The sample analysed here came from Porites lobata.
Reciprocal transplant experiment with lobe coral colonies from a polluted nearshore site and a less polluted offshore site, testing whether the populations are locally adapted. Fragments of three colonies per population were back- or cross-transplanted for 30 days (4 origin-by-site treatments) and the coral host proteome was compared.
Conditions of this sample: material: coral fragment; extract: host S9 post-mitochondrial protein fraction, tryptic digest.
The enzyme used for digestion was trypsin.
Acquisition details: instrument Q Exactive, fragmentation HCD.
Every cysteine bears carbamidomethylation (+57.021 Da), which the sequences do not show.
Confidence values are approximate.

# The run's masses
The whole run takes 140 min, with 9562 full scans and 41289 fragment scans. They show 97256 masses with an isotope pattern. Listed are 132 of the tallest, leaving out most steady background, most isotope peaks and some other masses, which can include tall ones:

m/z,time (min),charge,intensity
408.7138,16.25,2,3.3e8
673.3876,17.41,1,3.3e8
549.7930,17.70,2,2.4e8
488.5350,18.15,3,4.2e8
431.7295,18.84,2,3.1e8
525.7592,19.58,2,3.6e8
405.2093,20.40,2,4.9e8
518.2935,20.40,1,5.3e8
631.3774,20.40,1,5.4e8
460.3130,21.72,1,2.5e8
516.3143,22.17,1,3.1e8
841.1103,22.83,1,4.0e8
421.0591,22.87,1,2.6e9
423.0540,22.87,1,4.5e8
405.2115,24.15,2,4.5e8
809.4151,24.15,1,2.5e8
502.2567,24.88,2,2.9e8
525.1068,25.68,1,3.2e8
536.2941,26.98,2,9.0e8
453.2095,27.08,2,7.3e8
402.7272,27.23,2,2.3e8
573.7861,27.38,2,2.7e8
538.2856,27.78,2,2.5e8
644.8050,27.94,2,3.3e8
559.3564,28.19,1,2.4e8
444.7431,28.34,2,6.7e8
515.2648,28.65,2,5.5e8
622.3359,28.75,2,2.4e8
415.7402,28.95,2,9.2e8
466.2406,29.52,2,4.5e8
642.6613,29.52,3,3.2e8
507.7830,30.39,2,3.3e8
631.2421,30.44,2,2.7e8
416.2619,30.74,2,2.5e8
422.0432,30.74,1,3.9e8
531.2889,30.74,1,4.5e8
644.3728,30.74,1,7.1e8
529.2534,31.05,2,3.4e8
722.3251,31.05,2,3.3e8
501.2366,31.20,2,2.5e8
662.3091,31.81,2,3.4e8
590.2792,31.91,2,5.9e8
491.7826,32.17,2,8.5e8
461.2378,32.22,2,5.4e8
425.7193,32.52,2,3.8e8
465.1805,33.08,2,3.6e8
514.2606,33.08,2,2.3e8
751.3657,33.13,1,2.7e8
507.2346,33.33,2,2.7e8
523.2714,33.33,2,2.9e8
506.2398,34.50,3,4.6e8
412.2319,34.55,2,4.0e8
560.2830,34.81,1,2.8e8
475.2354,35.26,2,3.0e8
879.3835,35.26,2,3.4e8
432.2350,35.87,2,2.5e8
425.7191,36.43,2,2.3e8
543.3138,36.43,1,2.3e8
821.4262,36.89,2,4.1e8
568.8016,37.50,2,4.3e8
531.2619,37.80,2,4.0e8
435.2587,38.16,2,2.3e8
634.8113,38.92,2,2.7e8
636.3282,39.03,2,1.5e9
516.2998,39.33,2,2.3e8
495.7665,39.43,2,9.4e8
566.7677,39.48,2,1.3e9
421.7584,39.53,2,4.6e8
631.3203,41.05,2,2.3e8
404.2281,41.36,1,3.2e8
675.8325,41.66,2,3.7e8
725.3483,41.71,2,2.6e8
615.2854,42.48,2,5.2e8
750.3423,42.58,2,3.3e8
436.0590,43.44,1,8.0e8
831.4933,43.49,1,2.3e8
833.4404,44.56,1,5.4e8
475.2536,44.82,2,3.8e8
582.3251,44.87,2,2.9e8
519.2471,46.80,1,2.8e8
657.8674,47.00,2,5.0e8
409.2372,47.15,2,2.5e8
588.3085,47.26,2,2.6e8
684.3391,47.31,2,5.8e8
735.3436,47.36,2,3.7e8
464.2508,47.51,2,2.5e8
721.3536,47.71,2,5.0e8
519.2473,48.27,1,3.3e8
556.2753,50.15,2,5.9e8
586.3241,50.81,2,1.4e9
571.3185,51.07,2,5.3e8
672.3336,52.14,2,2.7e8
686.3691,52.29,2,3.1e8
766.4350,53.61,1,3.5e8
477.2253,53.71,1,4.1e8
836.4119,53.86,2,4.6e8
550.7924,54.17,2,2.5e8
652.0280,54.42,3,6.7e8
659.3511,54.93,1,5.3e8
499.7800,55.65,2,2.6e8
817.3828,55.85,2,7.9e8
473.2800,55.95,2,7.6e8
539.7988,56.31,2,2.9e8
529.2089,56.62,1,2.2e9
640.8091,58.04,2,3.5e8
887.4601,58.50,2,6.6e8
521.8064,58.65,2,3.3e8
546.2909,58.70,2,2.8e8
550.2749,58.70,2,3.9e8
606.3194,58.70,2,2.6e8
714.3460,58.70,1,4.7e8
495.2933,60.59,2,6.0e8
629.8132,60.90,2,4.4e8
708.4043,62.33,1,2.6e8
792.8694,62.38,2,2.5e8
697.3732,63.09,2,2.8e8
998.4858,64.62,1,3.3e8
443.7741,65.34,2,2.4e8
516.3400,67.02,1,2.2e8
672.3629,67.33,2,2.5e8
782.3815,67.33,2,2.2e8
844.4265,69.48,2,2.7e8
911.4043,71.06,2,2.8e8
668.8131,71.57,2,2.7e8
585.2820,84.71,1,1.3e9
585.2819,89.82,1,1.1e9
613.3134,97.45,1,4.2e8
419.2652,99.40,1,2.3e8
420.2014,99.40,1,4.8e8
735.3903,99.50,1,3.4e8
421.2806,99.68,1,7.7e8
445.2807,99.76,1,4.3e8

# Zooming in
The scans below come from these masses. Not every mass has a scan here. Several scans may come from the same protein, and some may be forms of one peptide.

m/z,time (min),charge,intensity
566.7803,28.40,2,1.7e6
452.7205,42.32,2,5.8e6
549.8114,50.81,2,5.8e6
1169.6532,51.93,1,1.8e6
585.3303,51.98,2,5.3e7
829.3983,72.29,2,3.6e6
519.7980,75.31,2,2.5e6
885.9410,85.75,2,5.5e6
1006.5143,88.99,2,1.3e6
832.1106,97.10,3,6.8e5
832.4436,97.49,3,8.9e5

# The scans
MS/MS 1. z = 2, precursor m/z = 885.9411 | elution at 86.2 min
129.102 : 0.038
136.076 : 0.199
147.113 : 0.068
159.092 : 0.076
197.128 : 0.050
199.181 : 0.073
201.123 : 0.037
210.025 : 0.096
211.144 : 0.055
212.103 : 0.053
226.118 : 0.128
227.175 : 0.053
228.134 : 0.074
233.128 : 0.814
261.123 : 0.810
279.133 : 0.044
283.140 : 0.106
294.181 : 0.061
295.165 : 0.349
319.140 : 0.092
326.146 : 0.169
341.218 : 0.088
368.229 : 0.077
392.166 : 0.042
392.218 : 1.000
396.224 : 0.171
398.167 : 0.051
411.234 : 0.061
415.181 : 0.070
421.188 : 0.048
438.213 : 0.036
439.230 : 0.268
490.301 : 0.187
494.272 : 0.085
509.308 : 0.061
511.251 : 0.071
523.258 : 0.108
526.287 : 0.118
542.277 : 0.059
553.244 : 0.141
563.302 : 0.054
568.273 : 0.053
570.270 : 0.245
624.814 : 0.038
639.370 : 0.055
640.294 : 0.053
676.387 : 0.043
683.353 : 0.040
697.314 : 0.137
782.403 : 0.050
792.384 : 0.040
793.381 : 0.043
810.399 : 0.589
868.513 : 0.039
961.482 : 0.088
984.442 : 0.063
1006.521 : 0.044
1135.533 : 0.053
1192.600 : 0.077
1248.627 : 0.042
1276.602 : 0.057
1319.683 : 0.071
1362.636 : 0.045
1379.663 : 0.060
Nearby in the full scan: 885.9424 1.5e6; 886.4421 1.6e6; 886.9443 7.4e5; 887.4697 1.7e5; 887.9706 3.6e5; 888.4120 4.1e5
Ions assigned: 295.165 -> y2; 392.218 -> y3; 523.258 -> y4; 961.482 -> y8; 415.181 -> b4; 640.294 -> b6; 697.314 -> b7; 810.399 -> b8; 1135.533 -> b11; 1248.627 -> b12; 1379.663 -> b13; 792.384 -> b8-H2O; 1362.636 -> b13-NH3; 782.403 -> a8; 283.140 -> internal-PQG; 326.146 -> internal-PNN; 392.166 -> internal-MPY; 396.224 -> internal-PQGI; 398.167 -> internal-DPQG; 439.230 -> internal-IPNN; 570.270 -> internal-PNNLM; 136.076 -> imm. Y
Matches:
- IGEDPQGIPNNLMPYL 99%

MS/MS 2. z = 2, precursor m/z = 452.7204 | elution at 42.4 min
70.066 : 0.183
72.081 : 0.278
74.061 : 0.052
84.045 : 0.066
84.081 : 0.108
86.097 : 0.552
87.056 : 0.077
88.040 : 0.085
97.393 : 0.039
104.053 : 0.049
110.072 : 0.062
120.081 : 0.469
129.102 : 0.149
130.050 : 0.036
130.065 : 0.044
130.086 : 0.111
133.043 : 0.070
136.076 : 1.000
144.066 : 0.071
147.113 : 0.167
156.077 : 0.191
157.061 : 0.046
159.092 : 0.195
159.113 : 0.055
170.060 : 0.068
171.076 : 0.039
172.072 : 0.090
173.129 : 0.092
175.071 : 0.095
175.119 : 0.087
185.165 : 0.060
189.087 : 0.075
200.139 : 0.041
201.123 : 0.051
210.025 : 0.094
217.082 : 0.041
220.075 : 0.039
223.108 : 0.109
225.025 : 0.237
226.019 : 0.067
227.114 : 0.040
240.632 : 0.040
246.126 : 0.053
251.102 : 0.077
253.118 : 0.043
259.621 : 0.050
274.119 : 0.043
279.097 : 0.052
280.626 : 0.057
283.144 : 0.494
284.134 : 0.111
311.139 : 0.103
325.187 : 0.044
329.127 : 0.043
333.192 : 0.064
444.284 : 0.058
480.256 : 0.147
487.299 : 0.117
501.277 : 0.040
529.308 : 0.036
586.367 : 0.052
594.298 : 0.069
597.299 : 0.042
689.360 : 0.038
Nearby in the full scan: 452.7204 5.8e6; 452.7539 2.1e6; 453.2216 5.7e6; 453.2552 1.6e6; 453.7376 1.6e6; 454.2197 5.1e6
Ions assigned: 156.077 -> y1; 227.114 -> y2; 284.134 -> y3; 480.256 -> y5; 240.632 -> y5++; 594.298 -> y6; 311.139 -> b2; 283.144 -> a2; 325.187 -> internal-PVGA; 70.066 -> imm. P; 72.081 -> imm. V; 87.056 -> imm. N; 110.072 -> imm. H; 120.081 -> imm. F; 136.076 -> imm. Y
Matches:
- YFNPVGAH 65%

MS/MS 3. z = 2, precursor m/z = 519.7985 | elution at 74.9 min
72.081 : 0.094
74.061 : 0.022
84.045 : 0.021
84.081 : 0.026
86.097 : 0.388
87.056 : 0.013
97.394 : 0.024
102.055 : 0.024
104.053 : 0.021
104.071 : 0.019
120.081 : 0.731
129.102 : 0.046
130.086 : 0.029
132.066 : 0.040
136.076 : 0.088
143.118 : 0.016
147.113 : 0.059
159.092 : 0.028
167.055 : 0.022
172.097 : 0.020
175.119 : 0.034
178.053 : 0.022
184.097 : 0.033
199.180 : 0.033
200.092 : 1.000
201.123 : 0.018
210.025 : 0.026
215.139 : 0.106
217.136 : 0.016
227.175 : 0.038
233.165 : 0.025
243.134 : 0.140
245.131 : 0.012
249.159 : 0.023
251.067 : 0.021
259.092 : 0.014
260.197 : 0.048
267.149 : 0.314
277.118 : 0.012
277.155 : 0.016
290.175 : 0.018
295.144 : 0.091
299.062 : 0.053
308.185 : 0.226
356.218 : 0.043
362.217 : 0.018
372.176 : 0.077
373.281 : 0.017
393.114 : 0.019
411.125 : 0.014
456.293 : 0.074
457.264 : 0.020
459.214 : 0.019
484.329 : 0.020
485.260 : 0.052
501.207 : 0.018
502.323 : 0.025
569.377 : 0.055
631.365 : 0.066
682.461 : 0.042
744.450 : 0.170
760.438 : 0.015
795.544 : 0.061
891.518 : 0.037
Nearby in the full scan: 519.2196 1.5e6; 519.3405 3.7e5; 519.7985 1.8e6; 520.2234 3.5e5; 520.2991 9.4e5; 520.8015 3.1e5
Ions assigned: 147.113 -> y1; 260.197 -> y2; 373.281 -> y3; 502.323 -> y4; 631.365 -> y5; 744.450 -> y6; 891.518 -> y7; 295.144 -> b2; 129.102 -> y1-H2O; 130.086 -> y1-NH3; 267.149 -> a2; 199.180 -> internal-II-CO; 215.139 -> internal-IE-CO; 227.175 -> internal-II; 243.134 -> internal-IE; 259.092 -> internal-EE; 356.218 -> internal-EII; 372.176 -> internal-IEE; 485.260 -> internal-IEEI; 84.045 -> imm. E-H2O; 84.081 -> imm. K-NH3; 86.097 -> imm. L/I; 102.055 -> imm. E; 120.081 -> imm. F
Matches:
- FFIEEIIK 99%

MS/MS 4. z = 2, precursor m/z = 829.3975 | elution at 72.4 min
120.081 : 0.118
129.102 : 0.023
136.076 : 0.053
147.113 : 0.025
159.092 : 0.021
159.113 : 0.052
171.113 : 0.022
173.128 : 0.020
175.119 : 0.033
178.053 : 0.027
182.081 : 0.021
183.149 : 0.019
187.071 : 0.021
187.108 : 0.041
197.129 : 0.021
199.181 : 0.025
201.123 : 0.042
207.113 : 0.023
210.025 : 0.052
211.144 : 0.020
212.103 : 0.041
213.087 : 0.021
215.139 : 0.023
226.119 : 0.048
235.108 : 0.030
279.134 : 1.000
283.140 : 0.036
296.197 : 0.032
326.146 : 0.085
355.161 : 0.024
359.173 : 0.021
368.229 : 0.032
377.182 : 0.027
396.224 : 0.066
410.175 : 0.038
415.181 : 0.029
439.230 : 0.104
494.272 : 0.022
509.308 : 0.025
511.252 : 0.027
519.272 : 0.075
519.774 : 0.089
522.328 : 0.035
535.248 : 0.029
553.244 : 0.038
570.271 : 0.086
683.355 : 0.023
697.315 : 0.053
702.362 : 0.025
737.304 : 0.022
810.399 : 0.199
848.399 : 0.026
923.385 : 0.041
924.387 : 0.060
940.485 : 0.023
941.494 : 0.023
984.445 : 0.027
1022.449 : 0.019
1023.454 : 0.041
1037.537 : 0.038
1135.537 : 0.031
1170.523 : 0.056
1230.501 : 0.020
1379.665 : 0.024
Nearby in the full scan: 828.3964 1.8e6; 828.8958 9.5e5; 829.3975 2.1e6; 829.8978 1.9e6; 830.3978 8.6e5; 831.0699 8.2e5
Relative to scan 1, this peptide measures about 113.09 Da lighter. The peaks in common include scan 1's b4, b7, b8, b11 and b13. Moved by the same mass: that scan's y2 to 182.081 (y1 here), y3 to 279.134 (y2 here), y4 to 410.175 (y3 here), y8 to 848.399 (y7 here).
Ions assigned: 182.081 -> y1; 279.134 -> y2; 410.175 -> y3; 848.399 -> y7; 171.113 -> b2; 415.181 -> b4; 697.315 -> b7; 810.399 -> b8; 1135.537 -> b11; 1379.665 -> b13; 183.149 -> internal-IP-CO; 187.071 -> internal-GE; 211.144 -> internal-IP; 212.103 -> internal-PN; 213.087 -> internal-DP; 226.119 -> internal-PQ; 283.140 -> internal-PQG; 326.146 -> internal-PNN; 359.173 -> internal-NLM; 396.224 -> internal-PQGI; 439.230 -> internal-IPNN; 570.271 -> internal-PNNLM; 136.076 -> imm. Y
Matches:
- IGEDPQGIPNNLMPY 99%

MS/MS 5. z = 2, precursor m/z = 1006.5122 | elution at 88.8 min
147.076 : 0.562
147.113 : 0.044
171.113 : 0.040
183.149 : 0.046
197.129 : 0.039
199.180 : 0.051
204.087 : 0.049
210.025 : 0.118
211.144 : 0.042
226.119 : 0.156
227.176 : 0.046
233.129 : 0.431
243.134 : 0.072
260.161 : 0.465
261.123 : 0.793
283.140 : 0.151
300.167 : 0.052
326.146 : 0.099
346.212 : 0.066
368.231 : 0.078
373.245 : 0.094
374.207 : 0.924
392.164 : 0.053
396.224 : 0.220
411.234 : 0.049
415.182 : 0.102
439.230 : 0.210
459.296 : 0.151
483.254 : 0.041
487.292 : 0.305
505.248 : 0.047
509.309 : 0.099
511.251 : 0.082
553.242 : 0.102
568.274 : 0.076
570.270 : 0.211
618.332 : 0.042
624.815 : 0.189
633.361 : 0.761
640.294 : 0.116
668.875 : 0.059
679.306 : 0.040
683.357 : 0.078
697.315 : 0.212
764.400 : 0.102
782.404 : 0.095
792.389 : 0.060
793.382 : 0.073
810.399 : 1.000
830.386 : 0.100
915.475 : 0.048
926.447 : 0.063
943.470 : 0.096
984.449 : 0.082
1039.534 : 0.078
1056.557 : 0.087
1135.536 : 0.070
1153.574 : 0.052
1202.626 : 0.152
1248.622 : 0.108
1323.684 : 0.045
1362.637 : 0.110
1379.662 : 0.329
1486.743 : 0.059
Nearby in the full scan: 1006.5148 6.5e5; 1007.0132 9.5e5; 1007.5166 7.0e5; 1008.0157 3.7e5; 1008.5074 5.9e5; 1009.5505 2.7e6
Against scan 1, the neutral mass is about 241.14 Da heavier. Shared peaks include scan 1's b4, b6, b7, b8, b11, b12 and b13. Moved by the same mass: scan 1's y3 to 633.361 (y5 here), y4 to 764.400 (y6 here), y8 to 1202.626 (y10 here).
Ions assigned: 147.076 -> y1; 260.161 -> y2; 373.245 -> y3; 633.361 -> y5; 764.400 -> y6; 1202.626 -> y10; 171.113 -> b2; 415.182 -> b4; 640.294 -> b6; 697.315 -> b7; 810.399 -> b8; 1135.536 -> b11; 1248.622 -> b12; 1379.662 -> b13; 243.134 -> y2-NH3; 679.306 -> b7-H2O; 792.389 -> b8-H2O; 1362.637 -> b13-NH3; 782.404 -> a8; 183.149 -> internal-IP-CO; 199.180 -> internal-LL-CO; 211.144 -> internal-IP; 226.119 -> internal-PQ; 227.176 -> internal-LL; 233.129 -> internal-PY-CO; 261.123 -> internal-PY; 283.140 -> internal-PQG; 326.146 -> internal-PNN; 374.207 -> internal-PYL; 392.164 -> internal-MPY; 396.224 -> internal-PQGI; 439.230 -> internal-IPNN; 487.292 -> internal-PYLL; 505.248 -> internal-LMPY; 570.270 -> internal-PNNLM
Matches:
- IGEDPQGIPNNLMPYLLQ 99%

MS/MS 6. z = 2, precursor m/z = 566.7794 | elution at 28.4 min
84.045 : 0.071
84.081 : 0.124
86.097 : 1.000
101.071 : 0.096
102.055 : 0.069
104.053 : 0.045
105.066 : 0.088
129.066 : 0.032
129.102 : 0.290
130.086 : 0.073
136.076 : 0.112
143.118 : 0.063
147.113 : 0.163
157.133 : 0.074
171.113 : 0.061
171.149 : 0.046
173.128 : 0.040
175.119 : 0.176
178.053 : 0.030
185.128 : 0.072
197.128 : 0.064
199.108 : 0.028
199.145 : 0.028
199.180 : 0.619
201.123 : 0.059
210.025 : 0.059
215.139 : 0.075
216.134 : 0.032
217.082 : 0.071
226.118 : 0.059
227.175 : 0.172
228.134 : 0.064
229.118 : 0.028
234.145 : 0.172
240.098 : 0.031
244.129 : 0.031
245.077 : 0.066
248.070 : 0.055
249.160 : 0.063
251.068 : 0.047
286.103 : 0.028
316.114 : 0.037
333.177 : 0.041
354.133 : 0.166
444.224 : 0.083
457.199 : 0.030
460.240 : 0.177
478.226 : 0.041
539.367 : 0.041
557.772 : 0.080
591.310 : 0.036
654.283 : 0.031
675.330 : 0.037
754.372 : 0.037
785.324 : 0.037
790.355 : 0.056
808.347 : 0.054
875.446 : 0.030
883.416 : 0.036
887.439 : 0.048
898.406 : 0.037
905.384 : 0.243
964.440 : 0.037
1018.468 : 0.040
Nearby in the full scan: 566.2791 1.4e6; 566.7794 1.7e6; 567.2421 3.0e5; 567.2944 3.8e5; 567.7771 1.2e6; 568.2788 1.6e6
Ions assigned: 147.113 -> y1; 234.145 -> y2; 460.240 -> y4; 675.330 -> y6; 790.355 -> y7; 905.384 -> y8; 1018.468 -> y9; 227.175 -> b2; 898.406 -> b8; 129.102 -> y1-H2O; 130.086 -> y1-NH3; 216.134 -> y2-H2O; 199.180 -> a2; 557.772 -> precursor-NH3++; 171.113 -> internal-TP-CO; 199.108 -> internal-TP; 201.123 -> internal-LD-CO; 217.082 -> internal-ES; 229.118 -> internal-LD; 84.045 -> imm. E-H2O; 84.081 -> imm. K-NH3; 86.097 -> imm. L/I; 102.055 -> imm. E
Matches:
- LLDDNTPESK picked at isotope +1 99%

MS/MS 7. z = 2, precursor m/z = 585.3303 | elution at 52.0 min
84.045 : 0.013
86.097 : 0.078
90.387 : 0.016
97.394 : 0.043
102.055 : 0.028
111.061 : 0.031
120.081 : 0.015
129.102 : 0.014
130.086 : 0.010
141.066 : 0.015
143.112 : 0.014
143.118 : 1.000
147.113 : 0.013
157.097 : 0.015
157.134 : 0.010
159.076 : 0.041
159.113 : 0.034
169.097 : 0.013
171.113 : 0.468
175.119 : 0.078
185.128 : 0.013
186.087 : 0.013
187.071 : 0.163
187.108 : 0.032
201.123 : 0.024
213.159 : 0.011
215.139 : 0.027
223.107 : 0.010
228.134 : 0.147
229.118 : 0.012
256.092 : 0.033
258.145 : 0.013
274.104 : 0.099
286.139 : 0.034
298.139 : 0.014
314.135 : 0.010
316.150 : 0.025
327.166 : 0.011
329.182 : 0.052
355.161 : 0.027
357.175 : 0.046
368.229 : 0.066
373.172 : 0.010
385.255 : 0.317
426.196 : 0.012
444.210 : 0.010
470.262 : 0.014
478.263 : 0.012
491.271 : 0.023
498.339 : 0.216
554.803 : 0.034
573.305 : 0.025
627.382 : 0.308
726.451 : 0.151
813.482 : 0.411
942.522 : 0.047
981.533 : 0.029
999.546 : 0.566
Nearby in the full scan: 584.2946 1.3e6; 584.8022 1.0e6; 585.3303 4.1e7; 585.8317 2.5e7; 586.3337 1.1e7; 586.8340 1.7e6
Ions assigned: 175.119 -> y1; 385.255 -> y3; 498.339 -> y4; 627.382 -> y5; 726.451 -> y6; 813.482 -> y7; 942.522 -> y8; 999.546 -> y9; 171.113 -> b2; 228.134 -> b3; 357.175 -> b4; 444.210 -> b5; 368.229 -> y3-NH3; 981.533 -> y9-H2O; 491.271 -> y9-H2O++; 426.196 -> b5-H2O; 143.118 -> a2; 329.182 -> a4; 129.102 -> internal-VG-CO; 157.097 -> internal-VG; 159.076 -> internal-GE-CO; 159.113 -> internal-SV-CO; 169.097 -> internal-SV-H2O; 187.071 -> internal-GE; 187.108 -> internal-SV; 201.123 -> internal-VE-CO; 229.118 -> internal-VE; 256.092 -> internal-GES-H2O; 274.104 -> internal-GES; 286.139 -> internal-VGE; 298.139 -> internal-ESV-H2O; 316.150 -> internal-ESV; 373.172 -> internal-VGES; 84.045 -> imm. E-H2O; 86.097 -> imm. L/I; 102.055 -> imm. E
Matches:
- AVGESVEIPLR 99%

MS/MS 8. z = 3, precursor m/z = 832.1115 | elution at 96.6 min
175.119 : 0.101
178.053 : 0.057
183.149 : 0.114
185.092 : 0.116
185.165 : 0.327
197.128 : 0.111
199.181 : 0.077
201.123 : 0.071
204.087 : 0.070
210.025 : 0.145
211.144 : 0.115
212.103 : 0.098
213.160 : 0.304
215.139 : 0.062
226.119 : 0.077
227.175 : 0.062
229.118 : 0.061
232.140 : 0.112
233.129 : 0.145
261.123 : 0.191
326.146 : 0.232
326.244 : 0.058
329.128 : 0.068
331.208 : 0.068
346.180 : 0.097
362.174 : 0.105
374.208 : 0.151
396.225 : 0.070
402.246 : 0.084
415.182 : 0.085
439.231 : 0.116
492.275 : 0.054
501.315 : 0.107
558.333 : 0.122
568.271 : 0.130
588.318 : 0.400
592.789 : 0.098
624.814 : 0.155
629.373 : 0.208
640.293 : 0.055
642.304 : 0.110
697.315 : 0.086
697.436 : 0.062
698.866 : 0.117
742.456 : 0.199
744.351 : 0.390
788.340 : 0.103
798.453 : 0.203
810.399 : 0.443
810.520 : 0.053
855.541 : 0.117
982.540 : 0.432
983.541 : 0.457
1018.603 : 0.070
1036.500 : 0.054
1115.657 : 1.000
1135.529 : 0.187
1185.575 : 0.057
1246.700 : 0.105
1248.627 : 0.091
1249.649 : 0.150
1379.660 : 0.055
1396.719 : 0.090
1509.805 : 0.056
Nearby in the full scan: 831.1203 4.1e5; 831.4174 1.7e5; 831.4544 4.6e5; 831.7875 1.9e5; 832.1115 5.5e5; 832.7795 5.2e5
Against scan 5, this peptide measures about 482.30 Da heavier. Shared peaks include scan 5's b4, b6, b7, b8, b11, b12 and b13. Shifted by that mass: that scan's y1 to 629.373 (y6 here), y2 to 742.456 (y7 here), y3 to 855.541 (y8 here), y5 to 1115.657 (y10 here), y6 to 1246.700 (y11 here).
Ions assigned: 175.119 -> y1; 232.140 -> y2; 331.208 -> y3; 402.246 -> y4; 501.315 -> y5; 629.373 -> y6; 742.456 -> y7; 855.541 -> y8; 1018.603 -> y9; 1115.657 -> y10; 558.333 -> y10++; 1246.700 -> y11; 415.182 -> b4; 640.293 -> b6; 697.315 -> b7; 810.399 -> b8; 1135.529 -> b11; 1248.627 -> b12; 1379.660 -> b13; 983.541 -> y18-NH3++; 326.146 -> internal-PNN; 374.208 -> internal-PYL; 396.225 -> internal-PQGI; 439.231 -> internal-IPNN
Matches:
- IGEDPQGIPNNLMPYLLQVAVGR 99%

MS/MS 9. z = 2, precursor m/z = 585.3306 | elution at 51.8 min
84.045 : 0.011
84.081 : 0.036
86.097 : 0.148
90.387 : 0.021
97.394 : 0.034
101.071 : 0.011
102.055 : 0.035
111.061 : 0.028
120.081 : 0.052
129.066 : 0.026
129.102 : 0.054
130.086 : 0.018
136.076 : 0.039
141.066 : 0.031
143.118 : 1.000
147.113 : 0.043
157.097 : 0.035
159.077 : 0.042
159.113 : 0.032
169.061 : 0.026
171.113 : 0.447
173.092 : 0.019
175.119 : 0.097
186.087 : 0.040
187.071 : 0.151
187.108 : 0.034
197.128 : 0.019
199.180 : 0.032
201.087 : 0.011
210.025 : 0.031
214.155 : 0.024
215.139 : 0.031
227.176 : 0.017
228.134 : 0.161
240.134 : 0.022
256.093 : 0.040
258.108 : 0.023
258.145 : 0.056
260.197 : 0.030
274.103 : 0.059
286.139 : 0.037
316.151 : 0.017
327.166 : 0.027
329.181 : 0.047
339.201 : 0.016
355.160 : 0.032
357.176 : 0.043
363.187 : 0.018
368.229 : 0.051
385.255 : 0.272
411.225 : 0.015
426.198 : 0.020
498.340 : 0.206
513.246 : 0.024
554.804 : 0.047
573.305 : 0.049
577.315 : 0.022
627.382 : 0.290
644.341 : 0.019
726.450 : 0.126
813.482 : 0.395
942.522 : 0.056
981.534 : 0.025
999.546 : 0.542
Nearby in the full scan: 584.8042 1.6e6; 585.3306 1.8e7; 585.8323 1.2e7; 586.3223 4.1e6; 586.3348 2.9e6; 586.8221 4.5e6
The same precursor as scan 7 and at about the same time. Recurring here: that scan's y1, y3, y4, y5, y6, y7, y8 and y9.
Ions assigned: 175.119 -> y1; 385.255 -> y3; 498.340 -> y4; 627.382 -> y5; 726.450 -> y6; 813.482 -> y7; 942.522 -> y8; 999.546 -> y9; 171.113 -> b2; 228.134 -> b3; 357.176 -> b4; 368.229 -> y3-NH3; 981.534 -> y9-H2O; 426.198 -> b5-H2O; 143.118 -> a2; 329.181 -> a4; 129.102 -> internal-VG-CO; 157.097 -> internal-VG; 159.077 -> internal-GE-CO; 159.113 -> internal-SV-CO; 169.061 -> internal-GE-H2O; 187.071 -> internal-GE; 187.108 -> internal-SV; 256.093 -> internal-GES-H2O; 274.103 -> internal-GES; 286.139 -> internal-VGE; 316.151 -> internal-ESV; 84.045 -> imm. E-H2O; 86.097 -> imm. L/I; 102.055 -> imm. E
Matches:
- AVGESVEIPLR 99%

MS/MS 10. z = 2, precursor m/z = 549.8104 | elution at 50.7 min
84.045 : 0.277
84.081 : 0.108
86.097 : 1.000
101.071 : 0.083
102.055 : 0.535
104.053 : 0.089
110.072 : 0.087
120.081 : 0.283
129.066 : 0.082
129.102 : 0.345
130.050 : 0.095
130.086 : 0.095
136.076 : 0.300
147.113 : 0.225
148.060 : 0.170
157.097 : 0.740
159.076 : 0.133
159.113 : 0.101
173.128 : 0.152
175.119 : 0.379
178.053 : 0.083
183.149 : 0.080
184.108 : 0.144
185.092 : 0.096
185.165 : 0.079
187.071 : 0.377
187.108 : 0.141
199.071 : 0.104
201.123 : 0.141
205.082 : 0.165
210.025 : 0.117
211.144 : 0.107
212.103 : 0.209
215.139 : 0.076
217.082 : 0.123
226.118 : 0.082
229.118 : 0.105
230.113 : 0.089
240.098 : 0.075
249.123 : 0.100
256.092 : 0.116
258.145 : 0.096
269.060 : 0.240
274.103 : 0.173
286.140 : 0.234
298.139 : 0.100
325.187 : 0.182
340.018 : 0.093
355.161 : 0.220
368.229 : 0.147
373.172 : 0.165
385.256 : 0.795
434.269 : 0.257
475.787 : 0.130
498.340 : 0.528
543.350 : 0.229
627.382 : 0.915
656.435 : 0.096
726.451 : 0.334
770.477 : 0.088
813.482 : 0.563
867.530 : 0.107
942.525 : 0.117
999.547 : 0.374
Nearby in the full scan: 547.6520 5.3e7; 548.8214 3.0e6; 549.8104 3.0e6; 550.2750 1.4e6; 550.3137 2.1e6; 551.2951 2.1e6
Relative to scan 7, this peptide measures about 71.04 Da lighter. The peaks in common include that scan's y1, y3, y4, y5, y6, y7, y8 and y9. Shifted by that mass: that scan's b3 to 157.097 (b2 here), b4 to 286.140 (b3 here), b5 to 373.172 (b4 here).
Ions assigned: 175.119 -> y1; 385.256 -> y3; 498.340 -> y4; 627.382 -> y5; 726.451 -> y6; 813.482 -> y7; 942.525 -> y8; 999.547 -> y9; 157.097 -> b2; 286.140 -> b3; 373.172 -> b4; 368.229 -> y3-NH3; 355.161 -> b4-H2O; 129.102 -> a2; 258.145 -> a3; 159.076 -> internal-GE-CO; 159.113 -> internal-SV-CO; 183.149 -> internal-IP-CO; 187.071 -> internal-GE; 187.108 -> internal-SV; 199.071 -> internal-ES-H2O; 201.123 -> internal-VE-CO; 211.144 -> internal-IP; 217.082 -> internal-ES; 229.118 -> internal-VE; 256.092 -> internal-GES-H2O; 274.103 -> internal-GES; 84.045 -> imm. E-H2O; 86.097 -> imm. L/I; 102.055 -> imm. E
Matches:
- VGESVEIPLR 99%

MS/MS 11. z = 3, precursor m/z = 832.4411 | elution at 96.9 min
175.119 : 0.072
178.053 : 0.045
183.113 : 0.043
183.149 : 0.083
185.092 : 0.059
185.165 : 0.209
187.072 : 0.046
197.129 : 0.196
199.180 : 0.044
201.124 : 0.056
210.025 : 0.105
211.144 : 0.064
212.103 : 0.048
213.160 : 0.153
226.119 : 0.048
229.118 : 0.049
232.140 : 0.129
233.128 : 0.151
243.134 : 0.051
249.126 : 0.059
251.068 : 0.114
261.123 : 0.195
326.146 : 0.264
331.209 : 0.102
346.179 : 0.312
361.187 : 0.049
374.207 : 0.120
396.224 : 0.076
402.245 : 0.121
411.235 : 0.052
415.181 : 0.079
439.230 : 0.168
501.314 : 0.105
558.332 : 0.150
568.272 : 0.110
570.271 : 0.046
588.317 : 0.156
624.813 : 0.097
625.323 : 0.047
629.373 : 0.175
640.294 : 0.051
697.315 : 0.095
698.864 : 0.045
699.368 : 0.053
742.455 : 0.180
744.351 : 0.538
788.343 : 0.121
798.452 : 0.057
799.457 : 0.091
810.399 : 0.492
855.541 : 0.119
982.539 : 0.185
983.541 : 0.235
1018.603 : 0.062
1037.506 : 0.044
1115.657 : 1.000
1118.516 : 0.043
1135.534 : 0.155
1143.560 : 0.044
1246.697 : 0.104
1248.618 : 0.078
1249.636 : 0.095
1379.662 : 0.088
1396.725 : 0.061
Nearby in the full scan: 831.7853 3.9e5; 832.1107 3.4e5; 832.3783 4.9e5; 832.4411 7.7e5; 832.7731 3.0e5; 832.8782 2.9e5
Ions assigned: 175.119 -> y1; 232.140 -> y2; 331.209 -> y3; 402.245 -> y4; 501.314 -> y5; 629.373 -> y6; 742.455 -> y7; 855.541 -> y8; 1018.603 -> y9; 1115.657 -> y10; 558.332 -> y10++; 1246.697 -> y11; 415.181 -> b4; 640.294 -> b6; 697.315 -> b7; 810.399 -> b8; 1135.534 -> b11; 1248.618 -> b12; 1379.662 -> b13; 1118.516 -> b11-NH3; 183.149 -> internal-IP-CO; 187.072 -> internal-GE; 211.144 -> internal-IP; 212.103 -> internal-PN; 226.119 -> internal-PQ; 233.128 -> internal-PY-CO; 261.123 -> internal-PY; 326.146 -> internal-PNN; 374.207 -> internal-PYL; 396.224 -> internal-PQGI; 439.230 -> internal-IPNN; 570.271 -> internal-PNNLM
Matches:
- IGEDPQGIPNNLMPYLLQVAVGR picked at isotope +1 99%

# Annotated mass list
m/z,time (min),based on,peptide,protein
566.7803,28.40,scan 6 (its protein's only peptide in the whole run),LLDDNTPESK picked at isotope +1,Methyltransferase type 11 domain-containing protein (A0ABN8P5Z5) (rests on one peptide)
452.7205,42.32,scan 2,YFNPVGAH (uncertain),"UDP-glucose 4-epimerase (A0ABN8NIF9), if the peptide is right"
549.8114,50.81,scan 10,VGESVEIPLR,UDP-glucose 4-epimerase (A0ABN8NIF9)
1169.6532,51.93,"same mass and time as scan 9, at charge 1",AVGESVEIPLR,UDP-glucose 4-epimerase (A0ABN8NIF9)
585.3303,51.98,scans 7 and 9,AVGESVEIPLR,UDP-glucose 4-epimerase (A0ABN8NIF9)
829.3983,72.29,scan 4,IGEDPQGIPNNLMPY,UDP-glucose 4-epimerase (A0ABN8NIF9)
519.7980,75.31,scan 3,FFIEEIIK,UDP-glucose 4-epimerase (A0ABN8NIF9)
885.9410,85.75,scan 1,IGEDPQGIPNNLMPYL,UDP-glucose 4-epimerase (A0ABN8NIF9)
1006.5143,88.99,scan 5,IGEDPQGIPNNLMPYLLQ,UDP-glucose 4-epimerase (A0ABN8NIF9)
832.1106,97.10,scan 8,IGEDPQGIPNNLMPYLLQVAVGR,UDP-glucose 4-epimerase (A0ABN8NIF9)
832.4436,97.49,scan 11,IGEDPQGIPNNLMPYLLQVAVGR picked at isotope +1,UDP-glucose 4-epimerase (A0ABN8NIF9)

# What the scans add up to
- Scans 1, 3, 4, 5, 7, 8, 9, 10 and 11: 7 peptides of UDP-glucose 4-epimerase (PLOB_00017702, A0ABN8NIF9). These scans cover residues 88-98, 158-165 and 193-215 of its 345 residues. Scan 2 may belong here too.